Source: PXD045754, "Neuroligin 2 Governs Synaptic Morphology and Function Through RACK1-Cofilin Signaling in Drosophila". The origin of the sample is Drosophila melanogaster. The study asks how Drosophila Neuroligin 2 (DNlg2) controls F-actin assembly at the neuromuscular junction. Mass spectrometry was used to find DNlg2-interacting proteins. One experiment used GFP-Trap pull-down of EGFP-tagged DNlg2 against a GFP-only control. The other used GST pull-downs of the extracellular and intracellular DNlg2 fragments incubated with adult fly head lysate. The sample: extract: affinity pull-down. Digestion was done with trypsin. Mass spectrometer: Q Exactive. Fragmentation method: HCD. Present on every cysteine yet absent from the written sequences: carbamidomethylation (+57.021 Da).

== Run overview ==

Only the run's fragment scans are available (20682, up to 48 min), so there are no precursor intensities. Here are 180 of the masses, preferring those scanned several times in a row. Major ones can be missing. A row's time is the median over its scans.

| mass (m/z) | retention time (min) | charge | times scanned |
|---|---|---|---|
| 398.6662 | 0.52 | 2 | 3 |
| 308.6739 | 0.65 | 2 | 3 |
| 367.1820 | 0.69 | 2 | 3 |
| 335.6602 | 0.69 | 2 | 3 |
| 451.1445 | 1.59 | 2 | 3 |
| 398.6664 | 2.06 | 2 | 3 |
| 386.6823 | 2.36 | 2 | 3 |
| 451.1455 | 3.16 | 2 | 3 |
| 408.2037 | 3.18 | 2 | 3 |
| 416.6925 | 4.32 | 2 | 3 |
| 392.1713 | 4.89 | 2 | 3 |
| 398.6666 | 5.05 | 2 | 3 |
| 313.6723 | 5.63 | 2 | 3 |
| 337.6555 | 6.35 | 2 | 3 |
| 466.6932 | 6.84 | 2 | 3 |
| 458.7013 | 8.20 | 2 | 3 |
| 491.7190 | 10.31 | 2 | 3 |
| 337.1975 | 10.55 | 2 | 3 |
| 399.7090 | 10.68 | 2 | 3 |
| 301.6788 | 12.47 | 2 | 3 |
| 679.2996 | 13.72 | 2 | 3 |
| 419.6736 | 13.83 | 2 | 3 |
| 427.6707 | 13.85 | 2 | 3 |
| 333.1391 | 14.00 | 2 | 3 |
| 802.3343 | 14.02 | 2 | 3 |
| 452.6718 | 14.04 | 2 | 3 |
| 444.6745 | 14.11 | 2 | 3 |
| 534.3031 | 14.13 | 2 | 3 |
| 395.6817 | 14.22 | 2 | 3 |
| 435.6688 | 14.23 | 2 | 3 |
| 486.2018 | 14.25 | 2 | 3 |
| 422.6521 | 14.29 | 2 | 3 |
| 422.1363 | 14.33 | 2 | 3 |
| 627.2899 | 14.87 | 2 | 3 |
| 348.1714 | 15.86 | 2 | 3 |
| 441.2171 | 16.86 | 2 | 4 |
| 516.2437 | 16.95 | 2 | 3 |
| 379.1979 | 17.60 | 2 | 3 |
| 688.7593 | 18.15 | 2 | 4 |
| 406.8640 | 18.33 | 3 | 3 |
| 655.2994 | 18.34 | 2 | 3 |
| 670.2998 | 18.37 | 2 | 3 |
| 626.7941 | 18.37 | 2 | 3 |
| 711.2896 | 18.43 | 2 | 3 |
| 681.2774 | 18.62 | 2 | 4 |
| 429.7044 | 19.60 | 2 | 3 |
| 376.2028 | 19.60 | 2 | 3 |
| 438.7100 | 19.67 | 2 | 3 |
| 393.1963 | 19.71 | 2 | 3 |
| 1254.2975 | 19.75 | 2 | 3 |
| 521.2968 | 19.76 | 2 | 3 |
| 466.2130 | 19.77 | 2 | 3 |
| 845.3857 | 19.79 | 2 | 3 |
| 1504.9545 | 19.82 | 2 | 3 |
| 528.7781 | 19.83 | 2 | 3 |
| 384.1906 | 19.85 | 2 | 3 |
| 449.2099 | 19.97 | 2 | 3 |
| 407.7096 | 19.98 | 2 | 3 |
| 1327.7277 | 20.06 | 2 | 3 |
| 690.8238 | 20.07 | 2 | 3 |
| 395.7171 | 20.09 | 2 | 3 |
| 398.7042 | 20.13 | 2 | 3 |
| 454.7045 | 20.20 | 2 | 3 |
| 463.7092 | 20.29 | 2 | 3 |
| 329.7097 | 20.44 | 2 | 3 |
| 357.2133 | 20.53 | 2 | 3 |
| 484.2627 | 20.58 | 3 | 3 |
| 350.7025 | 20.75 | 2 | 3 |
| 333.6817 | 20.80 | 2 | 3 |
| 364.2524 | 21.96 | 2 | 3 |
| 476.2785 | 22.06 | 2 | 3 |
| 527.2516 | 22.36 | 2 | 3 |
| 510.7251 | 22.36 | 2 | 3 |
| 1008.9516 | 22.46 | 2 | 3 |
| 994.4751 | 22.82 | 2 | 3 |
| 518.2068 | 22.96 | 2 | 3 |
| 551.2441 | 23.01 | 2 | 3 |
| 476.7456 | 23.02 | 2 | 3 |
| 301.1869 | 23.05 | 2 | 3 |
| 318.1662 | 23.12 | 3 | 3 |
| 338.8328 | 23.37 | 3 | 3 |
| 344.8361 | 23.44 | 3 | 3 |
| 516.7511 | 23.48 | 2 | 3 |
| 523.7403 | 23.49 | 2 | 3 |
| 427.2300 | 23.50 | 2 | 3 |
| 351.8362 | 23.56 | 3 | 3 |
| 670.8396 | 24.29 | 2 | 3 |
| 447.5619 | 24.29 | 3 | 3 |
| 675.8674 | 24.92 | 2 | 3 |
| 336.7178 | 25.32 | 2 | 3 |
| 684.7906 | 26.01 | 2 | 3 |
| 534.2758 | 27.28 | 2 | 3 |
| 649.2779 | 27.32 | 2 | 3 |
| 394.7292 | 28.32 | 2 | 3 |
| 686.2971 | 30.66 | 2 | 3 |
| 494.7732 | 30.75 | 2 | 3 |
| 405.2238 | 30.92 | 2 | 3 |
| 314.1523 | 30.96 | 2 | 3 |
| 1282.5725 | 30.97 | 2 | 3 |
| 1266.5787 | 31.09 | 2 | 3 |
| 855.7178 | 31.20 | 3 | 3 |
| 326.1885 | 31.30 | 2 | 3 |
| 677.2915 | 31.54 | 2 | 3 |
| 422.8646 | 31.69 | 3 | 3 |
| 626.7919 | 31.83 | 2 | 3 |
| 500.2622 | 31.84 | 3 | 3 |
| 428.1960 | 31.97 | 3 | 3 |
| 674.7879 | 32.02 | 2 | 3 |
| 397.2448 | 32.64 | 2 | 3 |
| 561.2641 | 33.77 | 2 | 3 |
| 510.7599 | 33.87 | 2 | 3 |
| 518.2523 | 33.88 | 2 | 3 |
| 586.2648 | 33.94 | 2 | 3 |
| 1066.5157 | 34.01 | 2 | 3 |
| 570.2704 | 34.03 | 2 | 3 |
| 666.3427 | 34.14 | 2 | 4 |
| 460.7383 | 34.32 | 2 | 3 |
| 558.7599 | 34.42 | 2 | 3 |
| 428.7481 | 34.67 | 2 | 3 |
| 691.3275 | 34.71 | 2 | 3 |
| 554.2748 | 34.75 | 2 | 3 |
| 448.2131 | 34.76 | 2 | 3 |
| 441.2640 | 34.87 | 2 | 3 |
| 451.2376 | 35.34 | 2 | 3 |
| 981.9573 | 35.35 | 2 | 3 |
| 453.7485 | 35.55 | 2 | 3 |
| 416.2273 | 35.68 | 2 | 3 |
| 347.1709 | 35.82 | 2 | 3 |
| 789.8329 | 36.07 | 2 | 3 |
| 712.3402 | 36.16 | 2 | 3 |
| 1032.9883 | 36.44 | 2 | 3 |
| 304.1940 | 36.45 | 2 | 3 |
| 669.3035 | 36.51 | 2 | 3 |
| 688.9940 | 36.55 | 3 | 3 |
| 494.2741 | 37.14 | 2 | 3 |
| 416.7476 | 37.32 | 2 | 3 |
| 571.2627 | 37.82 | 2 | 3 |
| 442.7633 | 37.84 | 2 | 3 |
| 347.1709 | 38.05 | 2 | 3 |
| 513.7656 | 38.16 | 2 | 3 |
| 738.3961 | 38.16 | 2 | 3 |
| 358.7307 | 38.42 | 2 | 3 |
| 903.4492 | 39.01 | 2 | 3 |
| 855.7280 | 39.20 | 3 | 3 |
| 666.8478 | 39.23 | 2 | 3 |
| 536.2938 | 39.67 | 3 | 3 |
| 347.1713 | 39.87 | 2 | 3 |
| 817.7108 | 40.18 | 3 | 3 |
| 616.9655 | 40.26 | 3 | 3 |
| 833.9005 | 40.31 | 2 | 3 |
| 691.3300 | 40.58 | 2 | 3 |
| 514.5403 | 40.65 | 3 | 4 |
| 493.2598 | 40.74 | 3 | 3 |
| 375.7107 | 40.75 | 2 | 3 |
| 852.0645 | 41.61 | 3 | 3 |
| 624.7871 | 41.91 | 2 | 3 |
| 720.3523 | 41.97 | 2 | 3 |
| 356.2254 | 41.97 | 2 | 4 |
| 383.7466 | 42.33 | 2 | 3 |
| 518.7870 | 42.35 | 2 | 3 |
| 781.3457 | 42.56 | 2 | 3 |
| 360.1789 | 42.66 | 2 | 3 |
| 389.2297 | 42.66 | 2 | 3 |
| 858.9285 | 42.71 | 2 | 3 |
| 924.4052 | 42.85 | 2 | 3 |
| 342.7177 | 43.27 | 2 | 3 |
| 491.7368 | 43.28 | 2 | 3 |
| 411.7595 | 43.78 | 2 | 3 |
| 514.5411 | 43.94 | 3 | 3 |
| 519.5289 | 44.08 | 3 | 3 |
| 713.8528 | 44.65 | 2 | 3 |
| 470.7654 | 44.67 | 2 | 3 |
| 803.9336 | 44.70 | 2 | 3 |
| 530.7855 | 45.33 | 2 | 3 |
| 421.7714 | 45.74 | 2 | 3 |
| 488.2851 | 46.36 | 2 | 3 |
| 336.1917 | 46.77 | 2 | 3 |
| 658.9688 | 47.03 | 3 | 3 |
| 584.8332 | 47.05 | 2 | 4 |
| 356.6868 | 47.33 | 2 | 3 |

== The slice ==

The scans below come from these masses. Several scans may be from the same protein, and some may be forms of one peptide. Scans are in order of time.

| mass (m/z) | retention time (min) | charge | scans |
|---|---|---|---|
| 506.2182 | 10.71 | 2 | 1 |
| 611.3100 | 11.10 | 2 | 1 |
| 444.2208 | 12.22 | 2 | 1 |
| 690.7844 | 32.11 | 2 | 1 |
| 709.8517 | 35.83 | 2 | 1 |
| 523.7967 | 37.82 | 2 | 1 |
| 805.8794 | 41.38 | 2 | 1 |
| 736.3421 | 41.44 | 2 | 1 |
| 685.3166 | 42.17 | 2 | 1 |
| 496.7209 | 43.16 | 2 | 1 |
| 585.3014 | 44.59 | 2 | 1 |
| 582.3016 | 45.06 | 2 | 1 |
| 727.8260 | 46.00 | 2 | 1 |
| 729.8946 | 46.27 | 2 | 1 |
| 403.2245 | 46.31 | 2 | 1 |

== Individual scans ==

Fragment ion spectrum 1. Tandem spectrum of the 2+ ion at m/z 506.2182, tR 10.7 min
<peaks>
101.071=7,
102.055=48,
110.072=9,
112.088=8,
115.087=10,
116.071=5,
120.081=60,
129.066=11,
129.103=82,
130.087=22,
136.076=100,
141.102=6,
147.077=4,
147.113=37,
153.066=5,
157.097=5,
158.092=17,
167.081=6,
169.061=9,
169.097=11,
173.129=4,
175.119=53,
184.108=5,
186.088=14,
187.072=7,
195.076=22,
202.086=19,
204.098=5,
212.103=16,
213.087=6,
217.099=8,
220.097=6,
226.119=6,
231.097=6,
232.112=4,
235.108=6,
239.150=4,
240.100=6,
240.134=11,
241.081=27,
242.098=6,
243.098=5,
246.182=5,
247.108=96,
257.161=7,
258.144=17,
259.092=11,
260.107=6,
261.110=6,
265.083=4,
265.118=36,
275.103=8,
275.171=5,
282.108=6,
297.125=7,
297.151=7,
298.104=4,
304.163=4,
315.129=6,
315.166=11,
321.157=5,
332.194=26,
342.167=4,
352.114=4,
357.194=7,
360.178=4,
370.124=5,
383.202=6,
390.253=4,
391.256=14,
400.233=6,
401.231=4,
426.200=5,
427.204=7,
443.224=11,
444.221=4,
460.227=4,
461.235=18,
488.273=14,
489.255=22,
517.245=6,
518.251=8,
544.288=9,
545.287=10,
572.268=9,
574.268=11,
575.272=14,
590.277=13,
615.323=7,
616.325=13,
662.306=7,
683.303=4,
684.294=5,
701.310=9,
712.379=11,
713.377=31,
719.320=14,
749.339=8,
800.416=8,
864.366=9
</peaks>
Best hit: EYEEEGQK
Conf.: very high, 99%
Also possible: none found
Protein: Actin-related protein 1 (Arp1, P45889)
Interpreted peaks: {"147.113": "y1", "275.171": "y2", "332.194": "y3", "461.235": "y4", "590.277": "y5", "719.320": "y6", "129.103": "y1-H2O", "130.087": "y1-NH3", "257.161": "y2-H2O", "258.144": "y2-NH3", "315.166": "y3-NH3", "443.224": "y4-H2O", "572.268": "y5-H2O", "701.310": "y6-H2O", "864.366": "y7-H2O", "275.103": "b2-H2O", "102.055": "a1", "265.118": "a2", "315.129": "int. EGQ", "101.071": "immonium Q", "136.076": "immonium Y"}

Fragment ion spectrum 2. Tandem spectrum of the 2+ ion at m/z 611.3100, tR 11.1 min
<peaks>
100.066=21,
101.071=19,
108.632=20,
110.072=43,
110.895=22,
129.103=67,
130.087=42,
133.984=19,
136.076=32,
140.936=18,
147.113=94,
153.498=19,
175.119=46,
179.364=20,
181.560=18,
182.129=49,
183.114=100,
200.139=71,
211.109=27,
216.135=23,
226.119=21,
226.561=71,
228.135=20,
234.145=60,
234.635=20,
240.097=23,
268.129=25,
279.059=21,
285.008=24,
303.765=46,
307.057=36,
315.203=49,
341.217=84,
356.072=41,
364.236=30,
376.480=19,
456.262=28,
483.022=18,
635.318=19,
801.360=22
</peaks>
Best hit: no peptide assigned

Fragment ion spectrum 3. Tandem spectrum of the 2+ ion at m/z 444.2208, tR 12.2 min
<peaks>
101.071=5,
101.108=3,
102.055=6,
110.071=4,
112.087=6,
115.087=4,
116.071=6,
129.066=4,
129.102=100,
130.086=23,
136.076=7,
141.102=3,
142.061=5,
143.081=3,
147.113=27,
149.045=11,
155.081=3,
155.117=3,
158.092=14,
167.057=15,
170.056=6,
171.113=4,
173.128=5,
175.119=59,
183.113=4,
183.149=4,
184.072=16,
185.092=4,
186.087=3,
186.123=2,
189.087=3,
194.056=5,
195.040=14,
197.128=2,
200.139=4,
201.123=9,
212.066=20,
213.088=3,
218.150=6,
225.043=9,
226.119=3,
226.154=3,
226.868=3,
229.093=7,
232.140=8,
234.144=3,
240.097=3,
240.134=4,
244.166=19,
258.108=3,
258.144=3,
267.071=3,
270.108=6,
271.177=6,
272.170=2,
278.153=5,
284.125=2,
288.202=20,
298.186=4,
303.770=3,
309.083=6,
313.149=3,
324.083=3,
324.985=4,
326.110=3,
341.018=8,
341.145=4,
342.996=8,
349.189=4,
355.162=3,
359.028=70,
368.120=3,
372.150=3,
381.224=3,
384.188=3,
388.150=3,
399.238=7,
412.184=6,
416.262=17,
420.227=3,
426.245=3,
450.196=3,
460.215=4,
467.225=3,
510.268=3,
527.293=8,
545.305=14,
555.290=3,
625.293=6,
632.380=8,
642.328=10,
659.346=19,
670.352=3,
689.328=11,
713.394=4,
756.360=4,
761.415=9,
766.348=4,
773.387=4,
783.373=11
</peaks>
Best hit: NNNEQLR
Conf.: very high, 99%
Also possible: none found
Protein: COP9 signalosome complex subunit 3 (CSN3, Q8SYG2)
Interpreted peaks: {"175.119": "y1", "288.202": "y2", "416.262": "y3", "545.305": "y4", "659.346": "y5", "773.387": "y6", "229.093": "b2", "158.092": "y1-NH3", "271.177": "y2-NH3", "399.238": "y3-NH3", "527.293": "y4-H2O", "756.360": "y6-NH3", "212.066": "b2-NH3", "326.110": "b3-NH3", "372.150": "int. NEQ", "101.071": "immonium Q", "102.055": "immonium E", "112.087": "immonium R-NH3"}

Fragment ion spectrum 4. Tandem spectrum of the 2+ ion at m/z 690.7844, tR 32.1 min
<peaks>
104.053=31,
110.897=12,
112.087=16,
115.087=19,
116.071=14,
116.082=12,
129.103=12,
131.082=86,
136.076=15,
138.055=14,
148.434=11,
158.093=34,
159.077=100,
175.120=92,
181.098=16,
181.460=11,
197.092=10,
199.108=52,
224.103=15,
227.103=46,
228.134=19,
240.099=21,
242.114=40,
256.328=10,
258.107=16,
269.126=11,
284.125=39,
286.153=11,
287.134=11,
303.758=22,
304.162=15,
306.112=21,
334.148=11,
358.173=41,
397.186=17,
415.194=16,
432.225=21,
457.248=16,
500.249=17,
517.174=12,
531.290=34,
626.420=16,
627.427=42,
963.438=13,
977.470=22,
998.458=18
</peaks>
Best hit: unidentified

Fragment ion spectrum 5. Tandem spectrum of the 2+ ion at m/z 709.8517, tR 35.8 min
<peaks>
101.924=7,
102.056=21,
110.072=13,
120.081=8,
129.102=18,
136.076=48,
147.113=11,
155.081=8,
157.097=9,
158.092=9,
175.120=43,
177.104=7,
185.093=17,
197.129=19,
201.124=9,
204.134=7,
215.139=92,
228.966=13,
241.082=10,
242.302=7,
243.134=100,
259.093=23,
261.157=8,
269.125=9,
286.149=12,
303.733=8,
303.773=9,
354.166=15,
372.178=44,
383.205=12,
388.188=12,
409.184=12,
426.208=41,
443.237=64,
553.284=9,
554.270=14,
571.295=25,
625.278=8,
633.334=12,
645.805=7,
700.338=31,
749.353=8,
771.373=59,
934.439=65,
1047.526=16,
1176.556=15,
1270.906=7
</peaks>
Best hit: LEELYAEQPGNR
Conf.: very high, 99%
Also possible: none found
Protein: Proteasome-associated protein ECM29 homolog (CG8858, Q9V677)
Interpreted peaks: {"175.120": "y1", "443.237": "y4", "571.295": "y5", "700.338": "y6", "771.373": "y7", "934.439": "y8", "1047.526": "y9", "1176.556": "y10", "243.134": "b2", "372.178": "b3", "158.092": "y1-NH3", "426.208": "y4-NH3", "554.270": "y5-NH3", "354.166": "b3-H2O", "215.139": "a2", "155.081": "int. PG", "241.082": "int. EE-H2O", "259.093": "int. EE", "269.125": "int. PGN", "102.056": "immonium E", "136.076": "immonium Y"}

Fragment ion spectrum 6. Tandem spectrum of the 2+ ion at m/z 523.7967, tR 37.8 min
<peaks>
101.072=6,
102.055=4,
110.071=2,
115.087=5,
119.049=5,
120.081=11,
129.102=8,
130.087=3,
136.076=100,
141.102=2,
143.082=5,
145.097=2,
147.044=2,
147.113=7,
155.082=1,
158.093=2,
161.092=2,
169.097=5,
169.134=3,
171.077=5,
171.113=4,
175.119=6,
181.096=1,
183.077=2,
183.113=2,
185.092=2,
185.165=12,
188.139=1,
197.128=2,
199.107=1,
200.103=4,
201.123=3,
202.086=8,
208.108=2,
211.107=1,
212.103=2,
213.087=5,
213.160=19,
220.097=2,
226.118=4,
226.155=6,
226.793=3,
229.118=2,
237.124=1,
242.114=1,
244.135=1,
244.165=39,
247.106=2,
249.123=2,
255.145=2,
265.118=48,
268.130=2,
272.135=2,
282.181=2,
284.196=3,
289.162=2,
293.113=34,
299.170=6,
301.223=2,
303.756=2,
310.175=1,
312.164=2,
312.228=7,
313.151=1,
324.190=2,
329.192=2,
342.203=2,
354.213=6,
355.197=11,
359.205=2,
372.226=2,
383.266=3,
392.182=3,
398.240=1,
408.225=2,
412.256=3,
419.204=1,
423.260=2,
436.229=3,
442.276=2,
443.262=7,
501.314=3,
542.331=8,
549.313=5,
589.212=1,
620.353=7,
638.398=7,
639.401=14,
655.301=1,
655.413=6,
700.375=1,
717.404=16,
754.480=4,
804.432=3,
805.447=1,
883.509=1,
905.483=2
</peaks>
Best hit: YEVLVAQPK
Conf.: very high, 99%
Also possible: none found
Protein: LP12049p (Dmel\CG5506, Q9VVM2)
Interpreted peaks: {"147.113": "y1", "244.165": "y2", "372.226": "y3", "443.262": "y4", "542.331": "y5", "655.413": "y6", "754.480": "y7", "293.113": "b2", "392.182": "b3", "129.102": "y1-H2O", "130.087": "y1-NH3", "226.155": "y2-H2O", "354.213": "y3-H2O", "355.197": "y3-NH3", "265.118": "a2", "171.113": "int. VA", "185.165": "int. VL-CO", "200.103": "int. AQ", "201.123": "int. EV-CO", "211.107": "int. EV-H2O", "213.160": "int. VL", "226.118": "int. QP", "229.118": "int. EV", "284.196": "int. LVA", "299.170": "int. VAQ", "312.228": "int. VLV", "324.190": "int. EVL-H2O", "342.203": "int. EVL", "383.266": "int. VLVA", "412.256": "int. LVAQ", "101.072": "immonium Q", "102.055": "immonium E", "136.076": "immonium Y"}

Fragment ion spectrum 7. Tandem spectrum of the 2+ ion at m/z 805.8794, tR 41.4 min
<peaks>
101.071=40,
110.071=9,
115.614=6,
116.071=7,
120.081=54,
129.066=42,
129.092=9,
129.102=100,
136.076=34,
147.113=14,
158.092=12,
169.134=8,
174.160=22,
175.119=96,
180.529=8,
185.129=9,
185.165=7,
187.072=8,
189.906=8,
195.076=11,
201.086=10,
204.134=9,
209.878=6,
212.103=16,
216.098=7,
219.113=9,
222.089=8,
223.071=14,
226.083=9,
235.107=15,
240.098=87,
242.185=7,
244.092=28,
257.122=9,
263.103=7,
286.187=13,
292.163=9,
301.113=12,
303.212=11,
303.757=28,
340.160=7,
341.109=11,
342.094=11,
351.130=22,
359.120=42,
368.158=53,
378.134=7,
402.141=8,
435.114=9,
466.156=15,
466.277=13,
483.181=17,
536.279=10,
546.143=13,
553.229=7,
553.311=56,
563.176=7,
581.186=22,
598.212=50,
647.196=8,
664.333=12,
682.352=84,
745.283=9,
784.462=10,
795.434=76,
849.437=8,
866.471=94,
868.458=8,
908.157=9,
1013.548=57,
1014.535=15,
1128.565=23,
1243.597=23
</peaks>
Best hit: (pyro)-QQQDDFAIESYKR
Conf.: very high, 99%
Also possible: none found
Protein: Acetyl-CoA acetyltransferase 1, isoform A (Acat1, Q9W3N9)
Interpreted peaks: {"175.119": "y1", "303.212": "y2", "466.277": "y3", "553.311": "y4", "682.352": "y5", "795.434": "y6", "866.471": "y7", "1013.548": "y8", "1128.565": "y9", "1243.597": "y10", "240.098": "b2", "368.158": "b3", "483.181": "b4", "598.212": "b5", "745.283": "b6", "158.092": "y1-NH3", "286.187": "y2-NH3", "536.279": "y4-NH3", "664.333": "y5-H2O", "849.437": "y7-NH3", "222.089": "b2-H2O", "223.071": "b2-NH3", "351.130": "b3-NH3", "466.156": "b4-NH3", "581.186": "b5-NH3", "212.103": "a2", "340.160": "a3", "185.129": "int. AI", "216.098": "int. QD-CO", "219.113": "int. FA", "235.107": "int. DF-CO", "244.092": "int. QD", "257.122": "int. QQ", "263.103": "int. DF", "292.163": "int. YK", "359.120": "int. QDD", "101.071": "immonium Q", "120.081": "immonium F", "136.076": "immonium Y"}

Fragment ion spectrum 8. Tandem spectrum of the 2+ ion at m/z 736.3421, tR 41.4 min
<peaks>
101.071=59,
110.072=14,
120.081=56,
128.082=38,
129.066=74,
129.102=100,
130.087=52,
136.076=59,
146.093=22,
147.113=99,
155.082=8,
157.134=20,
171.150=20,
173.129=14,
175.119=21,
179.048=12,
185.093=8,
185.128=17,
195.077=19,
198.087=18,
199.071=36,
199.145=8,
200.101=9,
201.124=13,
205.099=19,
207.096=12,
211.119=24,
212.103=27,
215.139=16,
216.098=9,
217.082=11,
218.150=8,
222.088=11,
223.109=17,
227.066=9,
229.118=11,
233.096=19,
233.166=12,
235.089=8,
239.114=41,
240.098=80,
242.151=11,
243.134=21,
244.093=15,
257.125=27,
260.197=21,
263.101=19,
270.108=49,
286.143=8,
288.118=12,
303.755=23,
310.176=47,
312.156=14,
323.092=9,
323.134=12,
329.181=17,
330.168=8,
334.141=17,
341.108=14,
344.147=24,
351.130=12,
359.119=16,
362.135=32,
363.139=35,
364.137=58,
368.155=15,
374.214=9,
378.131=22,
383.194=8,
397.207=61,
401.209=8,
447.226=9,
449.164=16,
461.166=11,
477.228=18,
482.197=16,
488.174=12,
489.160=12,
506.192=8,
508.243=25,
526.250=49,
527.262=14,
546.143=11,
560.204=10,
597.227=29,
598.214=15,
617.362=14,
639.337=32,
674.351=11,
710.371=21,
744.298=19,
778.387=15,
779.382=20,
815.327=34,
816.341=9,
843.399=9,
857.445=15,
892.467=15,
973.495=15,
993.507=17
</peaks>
Best hit: QQQDDFAIESYK
Conf.: very high, 99%
Also possible: none found
Protein: Acetyl-CoA acetyltransferase 1, isoform A (Acat1, Q9W3N9)
Interpreted peaks: {"147.113": "y1", "310.176": "y2", "397.207": "y3", "526.250": "y4", "639.337": "y5", "710.371": "y6", "857.445": "y7", "257.125": "b2", "129.102": "y1-H2O", "130.087": "y1-NH3", "508.243": "y4-H2O", "239.114": "b2-H2O", "240.098": "b2-NH3", "368.155": "b3-NH3", "482.197": "b4-H2O", "597.227": "b5-H2O", "598.214": "b5-NH3", "744.298": "b6-H2O", "815.327": "b7-H2O", "101.071": "a1", "312.156": "int. IES-H2O", "330.168": "int. IES", "334.141": "int. DFA", "359.119": "int. QDD", "378.131": "int. DDF", "447.226": "int. DFAI", "449.164": "int. DDFA", "506.192": "int. QDDF", "120.081": "immonium F", "136.076": "immonium Y"}

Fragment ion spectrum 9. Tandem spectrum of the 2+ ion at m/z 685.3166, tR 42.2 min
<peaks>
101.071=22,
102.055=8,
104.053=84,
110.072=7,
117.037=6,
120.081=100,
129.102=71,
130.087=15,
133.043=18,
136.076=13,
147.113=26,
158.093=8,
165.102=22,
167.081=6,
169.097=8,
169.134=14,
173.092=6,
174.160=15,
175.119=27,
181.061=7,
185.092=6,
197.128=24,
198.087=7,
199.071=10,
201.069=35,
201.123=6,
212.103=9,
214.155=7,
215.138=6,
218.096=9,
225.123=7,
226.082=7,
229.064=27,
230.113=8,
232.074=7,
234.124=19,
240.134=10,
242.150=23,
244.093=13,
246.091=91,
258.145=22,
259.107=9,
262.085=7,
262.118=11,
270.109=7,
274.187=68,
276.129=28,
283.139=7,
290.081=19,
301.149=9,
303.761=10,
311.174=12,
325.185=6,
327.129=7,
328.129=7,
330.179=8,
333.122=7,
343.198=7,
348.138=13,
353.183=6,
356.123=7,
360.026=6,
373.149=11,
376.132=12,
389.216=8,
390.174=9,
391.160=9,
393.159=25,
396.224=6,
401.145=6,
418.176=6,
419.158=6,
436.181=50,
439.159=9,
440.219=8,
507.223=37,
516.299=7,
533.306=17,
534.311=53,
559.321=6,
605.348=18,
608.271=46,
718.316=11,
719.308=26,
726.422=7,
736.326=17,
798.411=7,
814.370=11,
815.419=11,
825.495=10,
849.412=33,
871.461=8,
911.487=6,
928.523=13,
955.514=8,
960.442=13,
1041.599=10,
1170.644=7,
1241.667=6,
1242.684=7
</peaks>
Best hit: MNFQLQTACEK
Conf.: very high, 99%
Also possible: none found
Protein: RH13728p (CG5162, Q8SXG0)
Interpreted peaks: {"147.113": "y1", "436.181": "y3", "507.223": "y4", "608.271": "y5", "736.326": "y6", "849.412": "y7", "246.091": "b2", "393.159": "b3", "129.102": "y1-H2O", "130.087": "y1-NH3", "258.145": "y2-H2O", "418.176": "y3-H2O", "419.158": "y3-NH3", "718.316": "y6-H2O", "719.308": "y6-NH3", "960.442": "y8-NH3", "229.064": "b2-NH3", "376.132": "b3-NH3", "218.096": "a2", "283.139": "int. QTA-H2O", "301.149": "int. QTA", "325.185": "int. LQT-H2O", "333.122": "int. TAC", "343.198": "int. LQT", "390.174": "int. NFQ", "101.071": "immonium Q", "102.055": "immonium E", "104.053": "immonium M", "120.081": "immonium F", "133.043": "immonium C(cam)"}
Probably mixed in: KAELLQQGIDVR (2+), giving y1 175.119, y2 274.187, y3 389.216, y5 559.321, y8 928.523, y9 1041.599, y10 1170.644

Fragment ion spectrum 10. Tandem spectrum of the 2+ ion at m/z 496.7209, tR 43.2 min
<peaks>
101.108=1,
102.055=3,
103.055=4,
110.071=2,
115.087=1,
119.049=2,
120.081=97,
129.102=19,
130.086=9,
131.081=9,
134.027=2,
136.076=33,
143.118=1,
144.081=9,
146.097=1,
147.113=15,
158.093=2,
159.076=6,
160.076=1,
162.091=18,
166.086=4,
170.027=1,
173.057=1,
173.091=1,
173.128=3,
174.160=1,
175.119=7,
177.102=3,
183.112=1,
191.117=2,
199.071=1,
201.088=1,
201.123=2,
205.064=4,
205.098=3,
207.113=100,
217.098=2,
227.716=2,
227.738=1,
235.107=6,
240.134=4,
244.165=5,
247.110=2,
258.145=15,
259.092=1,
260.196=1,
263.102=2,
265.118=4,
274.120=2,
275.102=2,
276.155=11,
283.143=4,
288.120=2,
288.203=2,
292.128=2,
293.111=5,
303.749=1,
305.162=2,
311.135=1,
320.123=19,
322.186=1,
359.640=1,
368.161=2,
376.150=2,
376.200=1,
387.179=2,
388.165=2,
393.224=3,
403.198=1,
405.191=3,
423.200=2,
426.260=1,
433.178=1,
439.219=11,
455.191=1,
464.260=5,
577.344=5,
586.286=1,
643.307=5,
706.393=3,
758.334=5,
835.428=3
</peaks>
Best hit: SFDGFYEK
Conf.: very high, 99%
Also possible: none found
Protein: LP12049p (Dmel\CG5506, Q9VVM2)
Interpreted peaks: {"147.113": "y1", "276.155": "y2", "439.219": "y3", "586.286": "y4", "643.307": "y5", "758.334": "y6", "235.107": "b2", "129.102": "y1-H2O", "130.086": "y1-NH3", "258.145": "y2-H2O", "217.098": "b2-H2O", "207.113": "a2", "173.057": "int. DG", "177.102": "int. GF-CO", "205.098": "int. GF", "263.102": "int. FD", "265.118": "int. YE-CO", "275.102": "int. YE-H2O", "293.111": "int. YE", "320.123": "int. FDG", "368.161": "int. GFY", "101.108": "immonium K", "102.055": "immonium E", "120.081": "immonium F", "136.076": "immonium Y"}

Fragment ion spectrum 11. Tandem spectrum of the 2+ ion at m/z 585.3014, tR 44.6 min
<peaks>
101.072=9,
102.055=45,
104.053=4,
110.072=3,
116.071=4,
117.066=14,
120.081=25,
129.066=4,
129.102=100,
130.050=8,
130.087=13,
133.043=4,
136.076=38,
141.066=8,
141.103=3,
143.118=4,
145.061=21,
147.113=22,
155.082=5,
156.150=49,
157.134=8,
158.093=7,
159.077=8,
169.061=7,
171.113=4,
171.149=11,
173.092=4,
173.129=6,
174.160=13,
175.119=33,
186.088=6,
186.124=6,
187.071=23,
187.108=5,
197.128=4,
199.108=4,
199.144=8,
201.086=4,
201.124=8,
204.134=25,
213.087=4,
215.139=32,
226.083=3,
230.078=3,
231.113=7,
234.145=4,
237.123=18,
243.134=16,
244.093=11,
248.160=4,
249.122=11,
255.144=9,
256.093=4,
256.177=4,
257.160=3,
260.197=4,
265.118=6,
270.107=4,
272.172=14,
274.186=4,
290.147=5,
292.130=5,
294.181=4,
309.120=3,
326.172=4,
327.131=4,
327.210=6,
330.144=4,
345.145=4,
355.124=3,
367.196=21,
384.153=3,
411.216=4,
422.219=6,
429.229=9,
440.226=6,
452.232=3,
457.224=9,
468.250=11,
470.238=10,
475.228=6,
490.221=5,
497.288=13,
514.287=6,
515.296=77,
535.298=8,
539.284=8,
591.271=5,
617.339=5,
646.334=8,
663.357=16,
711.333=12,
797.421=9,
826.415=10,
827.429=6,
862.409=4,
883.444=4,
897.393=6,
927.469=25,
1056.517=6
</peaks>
Best hit: LETYQNFVR
Conf.: very high, 99%
Also possible: none found
Protein: Tyrosine-protein phosphatase non-receptor type 61F (Ptp61F, Q9W0G1)
Interpreted peaks: {"175.119": "y1", "274.186": "y2", "535.298": "y4", "663.357": "y5", "826.415": "y6", "927.469": "y7", "1056.517": "y8", "243.134": "b2", "158.093": "y1-NH3", "256.177": "y2-H2O", "257.160": "y2-NH3", "646.334": "y5-NH3", "326.172": "b3-H2O", "215.139": "a2", "101.072": "immonium Q", "102.055": "immonium E", "120.081": "immonium F", "136.076": "immonium Y"}

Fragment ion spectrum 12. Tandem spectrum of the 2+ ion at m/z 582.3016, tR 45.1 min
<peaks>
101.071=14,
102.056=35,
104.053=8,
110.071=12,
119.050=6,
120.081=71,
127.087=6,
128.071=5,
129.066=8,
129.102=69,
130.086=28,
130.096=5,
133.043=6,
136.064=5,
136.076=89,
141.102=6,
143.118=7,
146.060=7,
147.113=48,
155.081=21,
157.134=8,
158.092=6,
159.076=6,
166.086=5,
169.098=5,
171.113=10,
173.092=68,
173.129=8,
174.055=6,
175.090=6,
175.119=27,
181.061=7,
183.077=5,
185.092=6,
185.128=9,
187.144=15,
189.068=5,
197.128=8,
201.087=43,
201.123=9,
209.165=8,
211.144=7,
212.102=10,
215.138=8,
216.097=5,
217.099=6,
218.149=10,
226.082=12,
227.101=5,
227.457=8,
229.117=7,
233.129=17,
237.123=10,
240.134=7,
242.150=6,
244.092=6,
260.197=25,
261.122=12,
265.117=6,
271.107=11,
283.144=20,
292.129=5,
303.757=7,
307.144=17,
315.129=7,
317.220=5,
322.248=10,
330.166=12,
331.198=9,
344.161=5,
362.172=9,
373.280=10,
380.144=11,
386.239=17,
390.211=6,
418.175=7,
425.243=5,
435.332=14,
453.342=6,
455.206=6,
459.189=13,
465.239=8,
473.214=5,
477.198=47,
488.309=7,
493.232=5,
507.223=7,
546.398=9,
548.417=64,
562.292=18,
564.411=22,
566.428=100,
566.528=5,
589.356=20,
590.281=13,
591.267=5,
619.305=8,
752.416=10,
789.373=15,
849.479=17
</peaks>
Best hit: AENPYTDIIK
Conf.: very high, 99%
Also possible: none found
Protein: Dynein light intermediate chain (Dlic, Q9VZ20)
Interpreted peaks: {"147.113": "y1", "260.197": "y2", "373.280": "y3", "488.309": "y4", "589.356": "y5", "752.416": "y6", "849.479": "y7", "425.243": "y7^2+", "201.087": "b2", "315.129": "b3", "129.102": "y1-H2O", "130.086": "y1-NH3", "183.077": "b2-H2O", "173.092": "a2", "330.166": "int. TDI", "344.161": "int. PYT-H2O", "362.172": "int. PYT", "380.144": "int. YTD", "477.198": "int. PYTD", "493.232": "int. YTDI", "590.281": "int. PYTDI", "102.056": "immonium E", "136.076": "immonium Y"}

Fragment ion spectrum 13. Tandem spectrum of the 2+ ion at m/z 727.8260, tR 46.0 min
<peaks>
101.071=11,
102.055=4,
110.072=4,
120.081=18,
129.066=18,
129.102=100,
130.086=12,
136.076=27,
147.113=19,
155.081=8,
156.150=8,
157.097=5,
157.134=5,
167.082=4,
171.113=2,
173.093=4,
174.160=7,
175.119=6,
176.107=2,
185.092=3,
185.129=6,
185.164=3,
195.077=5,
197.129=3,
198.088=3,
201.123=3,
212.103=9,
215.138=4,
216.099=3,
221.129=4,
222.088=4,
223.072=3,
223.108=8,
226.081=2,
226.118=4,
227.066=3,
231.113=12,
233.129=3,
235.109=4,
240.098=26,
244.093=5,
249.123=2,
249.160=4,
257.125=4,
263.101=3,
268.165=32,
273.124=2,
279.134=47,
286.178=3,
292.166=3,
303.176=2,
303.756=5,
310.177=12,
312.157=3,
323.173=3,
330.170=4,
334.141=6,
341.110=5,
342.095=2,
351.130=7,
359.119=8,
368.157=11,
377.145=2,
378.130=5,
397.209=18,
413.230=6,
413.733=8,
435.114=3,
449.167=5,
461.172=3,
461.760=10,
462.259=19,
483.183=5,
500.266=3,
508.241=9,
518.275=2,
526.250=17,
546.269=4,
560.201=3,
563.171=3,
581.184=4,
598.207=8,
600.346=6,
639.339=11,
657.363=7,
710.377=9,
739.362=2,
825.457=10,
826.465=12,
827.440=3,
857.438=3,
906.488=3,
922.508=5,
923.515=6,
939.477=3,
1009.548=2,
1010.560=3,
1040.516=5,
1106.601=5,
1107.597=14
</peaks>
Relative to scan 8, the neutral mass is about 17.03 Da lighter. The peaks in common include scan 8's y1, y2, y3, y4, y5, y6 and y7. Shifted by that mass: scan 8's b2 to 240.098.
Best hit: (pyro)-QQQDDFAIESYK
Conf.: very high, 99%
Also possible: none found
Protein: Acetyl-CoA acetyltransferase 1, isoform A (Acat1, Q9W3N9)
Interpreted peaks: {"147.113": "y1", "310.177": "y2", "397.209": "y3", "526.250": "y4", "639.339": "y5", "710.377": "y6", "857.438": "y7", "240.098": "b2", "368.157": "b3", "483.183": "b4", "598.207": "b5", "129.102": "y1-H2O", "130.086": "y1-NH3", "292.166": "y2-H2O", "508.241": "y4-H2O", "222.088": "b2-H2O", "223.072": "b2-NH3", "351.130": "b3-NH3", "581.184": "b5-NH3", "212.103": "a2", "334.141": "int. DFA", "359.119": "int. QDD", "378.130": "int. DDF", "449.167": "int. DDFA", "101.071": "immonium Q", "102.055": "immonium E", "120.081": "immonium F", "136.076": "immonium Y"}

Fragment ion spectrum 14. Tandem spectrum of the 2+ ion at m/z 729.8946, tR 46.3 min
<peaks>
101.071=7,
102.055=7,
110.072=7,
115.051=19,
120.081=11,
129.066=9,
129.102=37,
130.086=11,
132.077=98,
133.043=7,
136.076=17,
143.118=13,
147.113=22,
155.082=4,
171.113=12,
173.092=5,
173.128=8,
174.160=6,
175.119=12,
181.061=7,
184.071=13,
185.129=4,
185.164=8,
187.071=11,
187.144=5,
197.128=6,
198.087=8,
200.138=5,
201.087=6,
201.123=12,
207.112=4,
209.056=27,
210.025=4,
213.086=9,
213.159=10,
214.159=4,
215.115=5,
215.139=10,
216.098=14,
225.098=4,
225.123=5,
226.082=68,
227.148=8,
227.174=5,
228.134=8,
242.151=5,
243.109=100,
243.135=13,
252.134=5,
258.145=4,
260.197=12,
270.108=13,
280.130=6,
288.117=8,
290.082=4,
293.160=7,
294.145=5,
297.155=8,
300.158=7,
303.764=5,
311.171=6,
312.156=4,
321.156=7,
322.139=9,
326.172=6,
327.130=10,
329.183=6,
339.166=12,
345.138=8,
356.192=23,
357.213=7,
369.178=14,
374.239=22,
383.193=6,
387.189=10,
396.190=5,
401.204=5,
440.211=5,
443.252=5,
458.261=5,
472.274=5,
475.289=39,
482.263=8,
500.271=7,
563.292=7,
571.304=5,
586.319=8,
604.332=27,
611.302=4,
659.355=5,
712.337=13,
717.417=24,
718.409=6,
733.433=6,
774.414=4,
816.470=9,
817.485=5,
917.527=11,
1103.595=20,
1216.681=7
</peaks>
Best hit: NQLGETVIETNLK
Conf.: very high, 99%
Also possible: none found
Protein: Tyrosine--tRNA ligase, mitochondrial (TyrRS-m, Q9W107)
Interpreted peaks: {"147.113": "y1", "260.197": "y2", "374.239": "y3", "475.289": "y4", "604.332": "y5", "717.417": "y6", "917.527": "y8", "1103.595": "y10", "1216.681": "y11", "243.109": "b2", "356.192": "b3", "129.102": "y1-H2O", "130.086": "y1-NH3", "357.213": "y3-NH3", "458.261": "y4-NH3", "586.319": "y5-H2O", "225.098": "b2-H2O", "226.082": "b2-NH3", "339.166": "b3-NH3", "396.190": "b4-NH3", "215.115": "a2", "270.108": "int. GET-H2O", "288.117": "int. GET", "300.158": "int. LGE", "311.171": "int. TNL-H2O", "327.130": "int. ETN-H2O", "329.183": "int. TNL", "345.138": "int. ETN", "387.189": "int. GETV", "401.204": "int. LGET", "443.252": "int. ETVI", "101.071": "immonium Q", "102.055": "immonium E"}

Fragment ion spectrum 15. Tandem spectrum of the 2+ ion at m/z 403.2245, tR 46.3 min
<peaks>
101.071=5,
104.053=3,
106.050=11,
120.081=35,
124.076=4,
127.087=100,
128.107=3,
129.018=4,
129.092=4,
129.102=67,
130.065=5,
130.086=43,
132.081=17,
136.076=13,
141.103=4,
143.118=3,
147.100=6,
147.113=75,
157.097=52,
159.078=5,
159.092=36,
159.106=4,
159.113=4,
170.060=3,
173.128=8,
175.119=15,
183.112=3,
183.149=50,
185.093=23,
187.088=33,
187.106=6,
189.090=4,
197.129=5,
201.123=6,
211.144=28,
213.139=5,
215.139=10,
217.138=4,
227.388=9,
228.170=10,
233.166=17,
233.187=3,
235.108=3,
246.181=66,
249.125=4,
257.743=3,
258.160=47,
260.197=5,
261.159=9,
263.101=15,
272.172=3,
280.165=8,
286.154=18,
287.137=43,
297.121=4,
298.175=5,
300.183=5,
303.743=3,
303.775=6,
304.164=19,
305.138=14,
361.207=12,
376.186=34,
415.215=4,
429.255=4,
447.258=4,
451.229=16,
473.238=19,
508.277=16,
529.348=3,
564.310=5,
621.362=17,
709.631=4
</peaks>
Best hit: SPLFDVK
Conf.: very high, 99%
Also possible: none found
Protein: RH13728p (CG5162, Q8SXG0)
Interpreted peaks: {"147.113": "y1", "246.181": "y2", "361.207": "y3", "508.277": "y4", "621.362": "y5", "185.093": "b2", "298.175": "b3", "129.102": "y1-H2O", "130.086": "y1-NH3", "228.170": "y2-H2O", "280.165": "b3-H2O", "157.097": "a2", "376.186": "int. LFD", "473.238": "int. PLFD", "120.081": "immonium F"}

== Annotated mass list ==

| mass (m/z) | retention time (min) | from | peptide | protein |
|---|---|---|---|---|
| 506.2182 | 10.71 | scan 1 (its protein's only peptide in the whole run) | EYEEEGQK | Arp1 (rests on one peptide) |
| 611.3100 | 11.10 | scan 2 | unassigned | - |
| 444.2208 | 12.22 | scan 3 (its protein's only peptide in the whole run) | NNNEQLR | CSN3 (rests on one peptide) |
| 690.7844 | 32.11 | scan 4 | unassigned | - |
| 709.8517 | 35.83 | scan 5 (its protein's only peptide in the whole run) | LEELYAEQPGNR | CG8858 (rests on one peptide) |
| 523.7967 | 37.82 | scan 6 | YEVLVAQPK | LP12049p (Q9VVM2) |
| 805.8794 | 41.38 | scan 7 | (pyro)-QQQDDFAIESYKR | Acat1 |
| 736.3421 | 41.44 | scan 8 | QQQDDFAIESYK | Acat1 |
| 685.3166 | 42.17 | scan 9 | MNFQLQTACEK | RH13728p (Q8SXG0) |
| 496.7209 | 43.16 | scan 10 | SFDGFYEK | LP12049p (Q9VVM2) |
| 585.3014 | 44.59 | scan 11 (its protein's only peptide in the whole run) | LETYQNFVR | Ptp61F (rests on one peptide) |
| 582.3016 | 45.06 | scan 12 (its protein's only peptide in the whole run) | AENPYTDIIK | Dlic (rests on one peptide) |
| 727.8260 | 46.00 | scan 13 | (pyro)-QQQDDFAIESYK | Acat1 |
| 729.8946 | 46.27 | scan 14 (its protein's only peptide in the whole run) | NQLGETVIETNLK | TyrRS-m (rests on one peptide) |
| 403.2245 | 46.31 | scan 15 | SPLFDVK | RH13728p (Q8SXG0) |

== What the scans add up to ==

- Scans 6 and 10: 2 peptides of LP12049p (Dmel\CG5506, Q9VVM2). These scans cover residues 106-113 and 166-174 of its 180 residues.
- Scans 7, 8 and 13: 2 peptides of Acetyl-CoA acetyltransferase 1, isoform A (Acat1, Q9W3N9). These scans cover residues 192-204 of its 410 residues.
- Scans 9 and 15: 2 peptides of RH13728p (CG5162, Q8SXG0). These scans cover residues 100-110 and 124-130 of its 411 residues.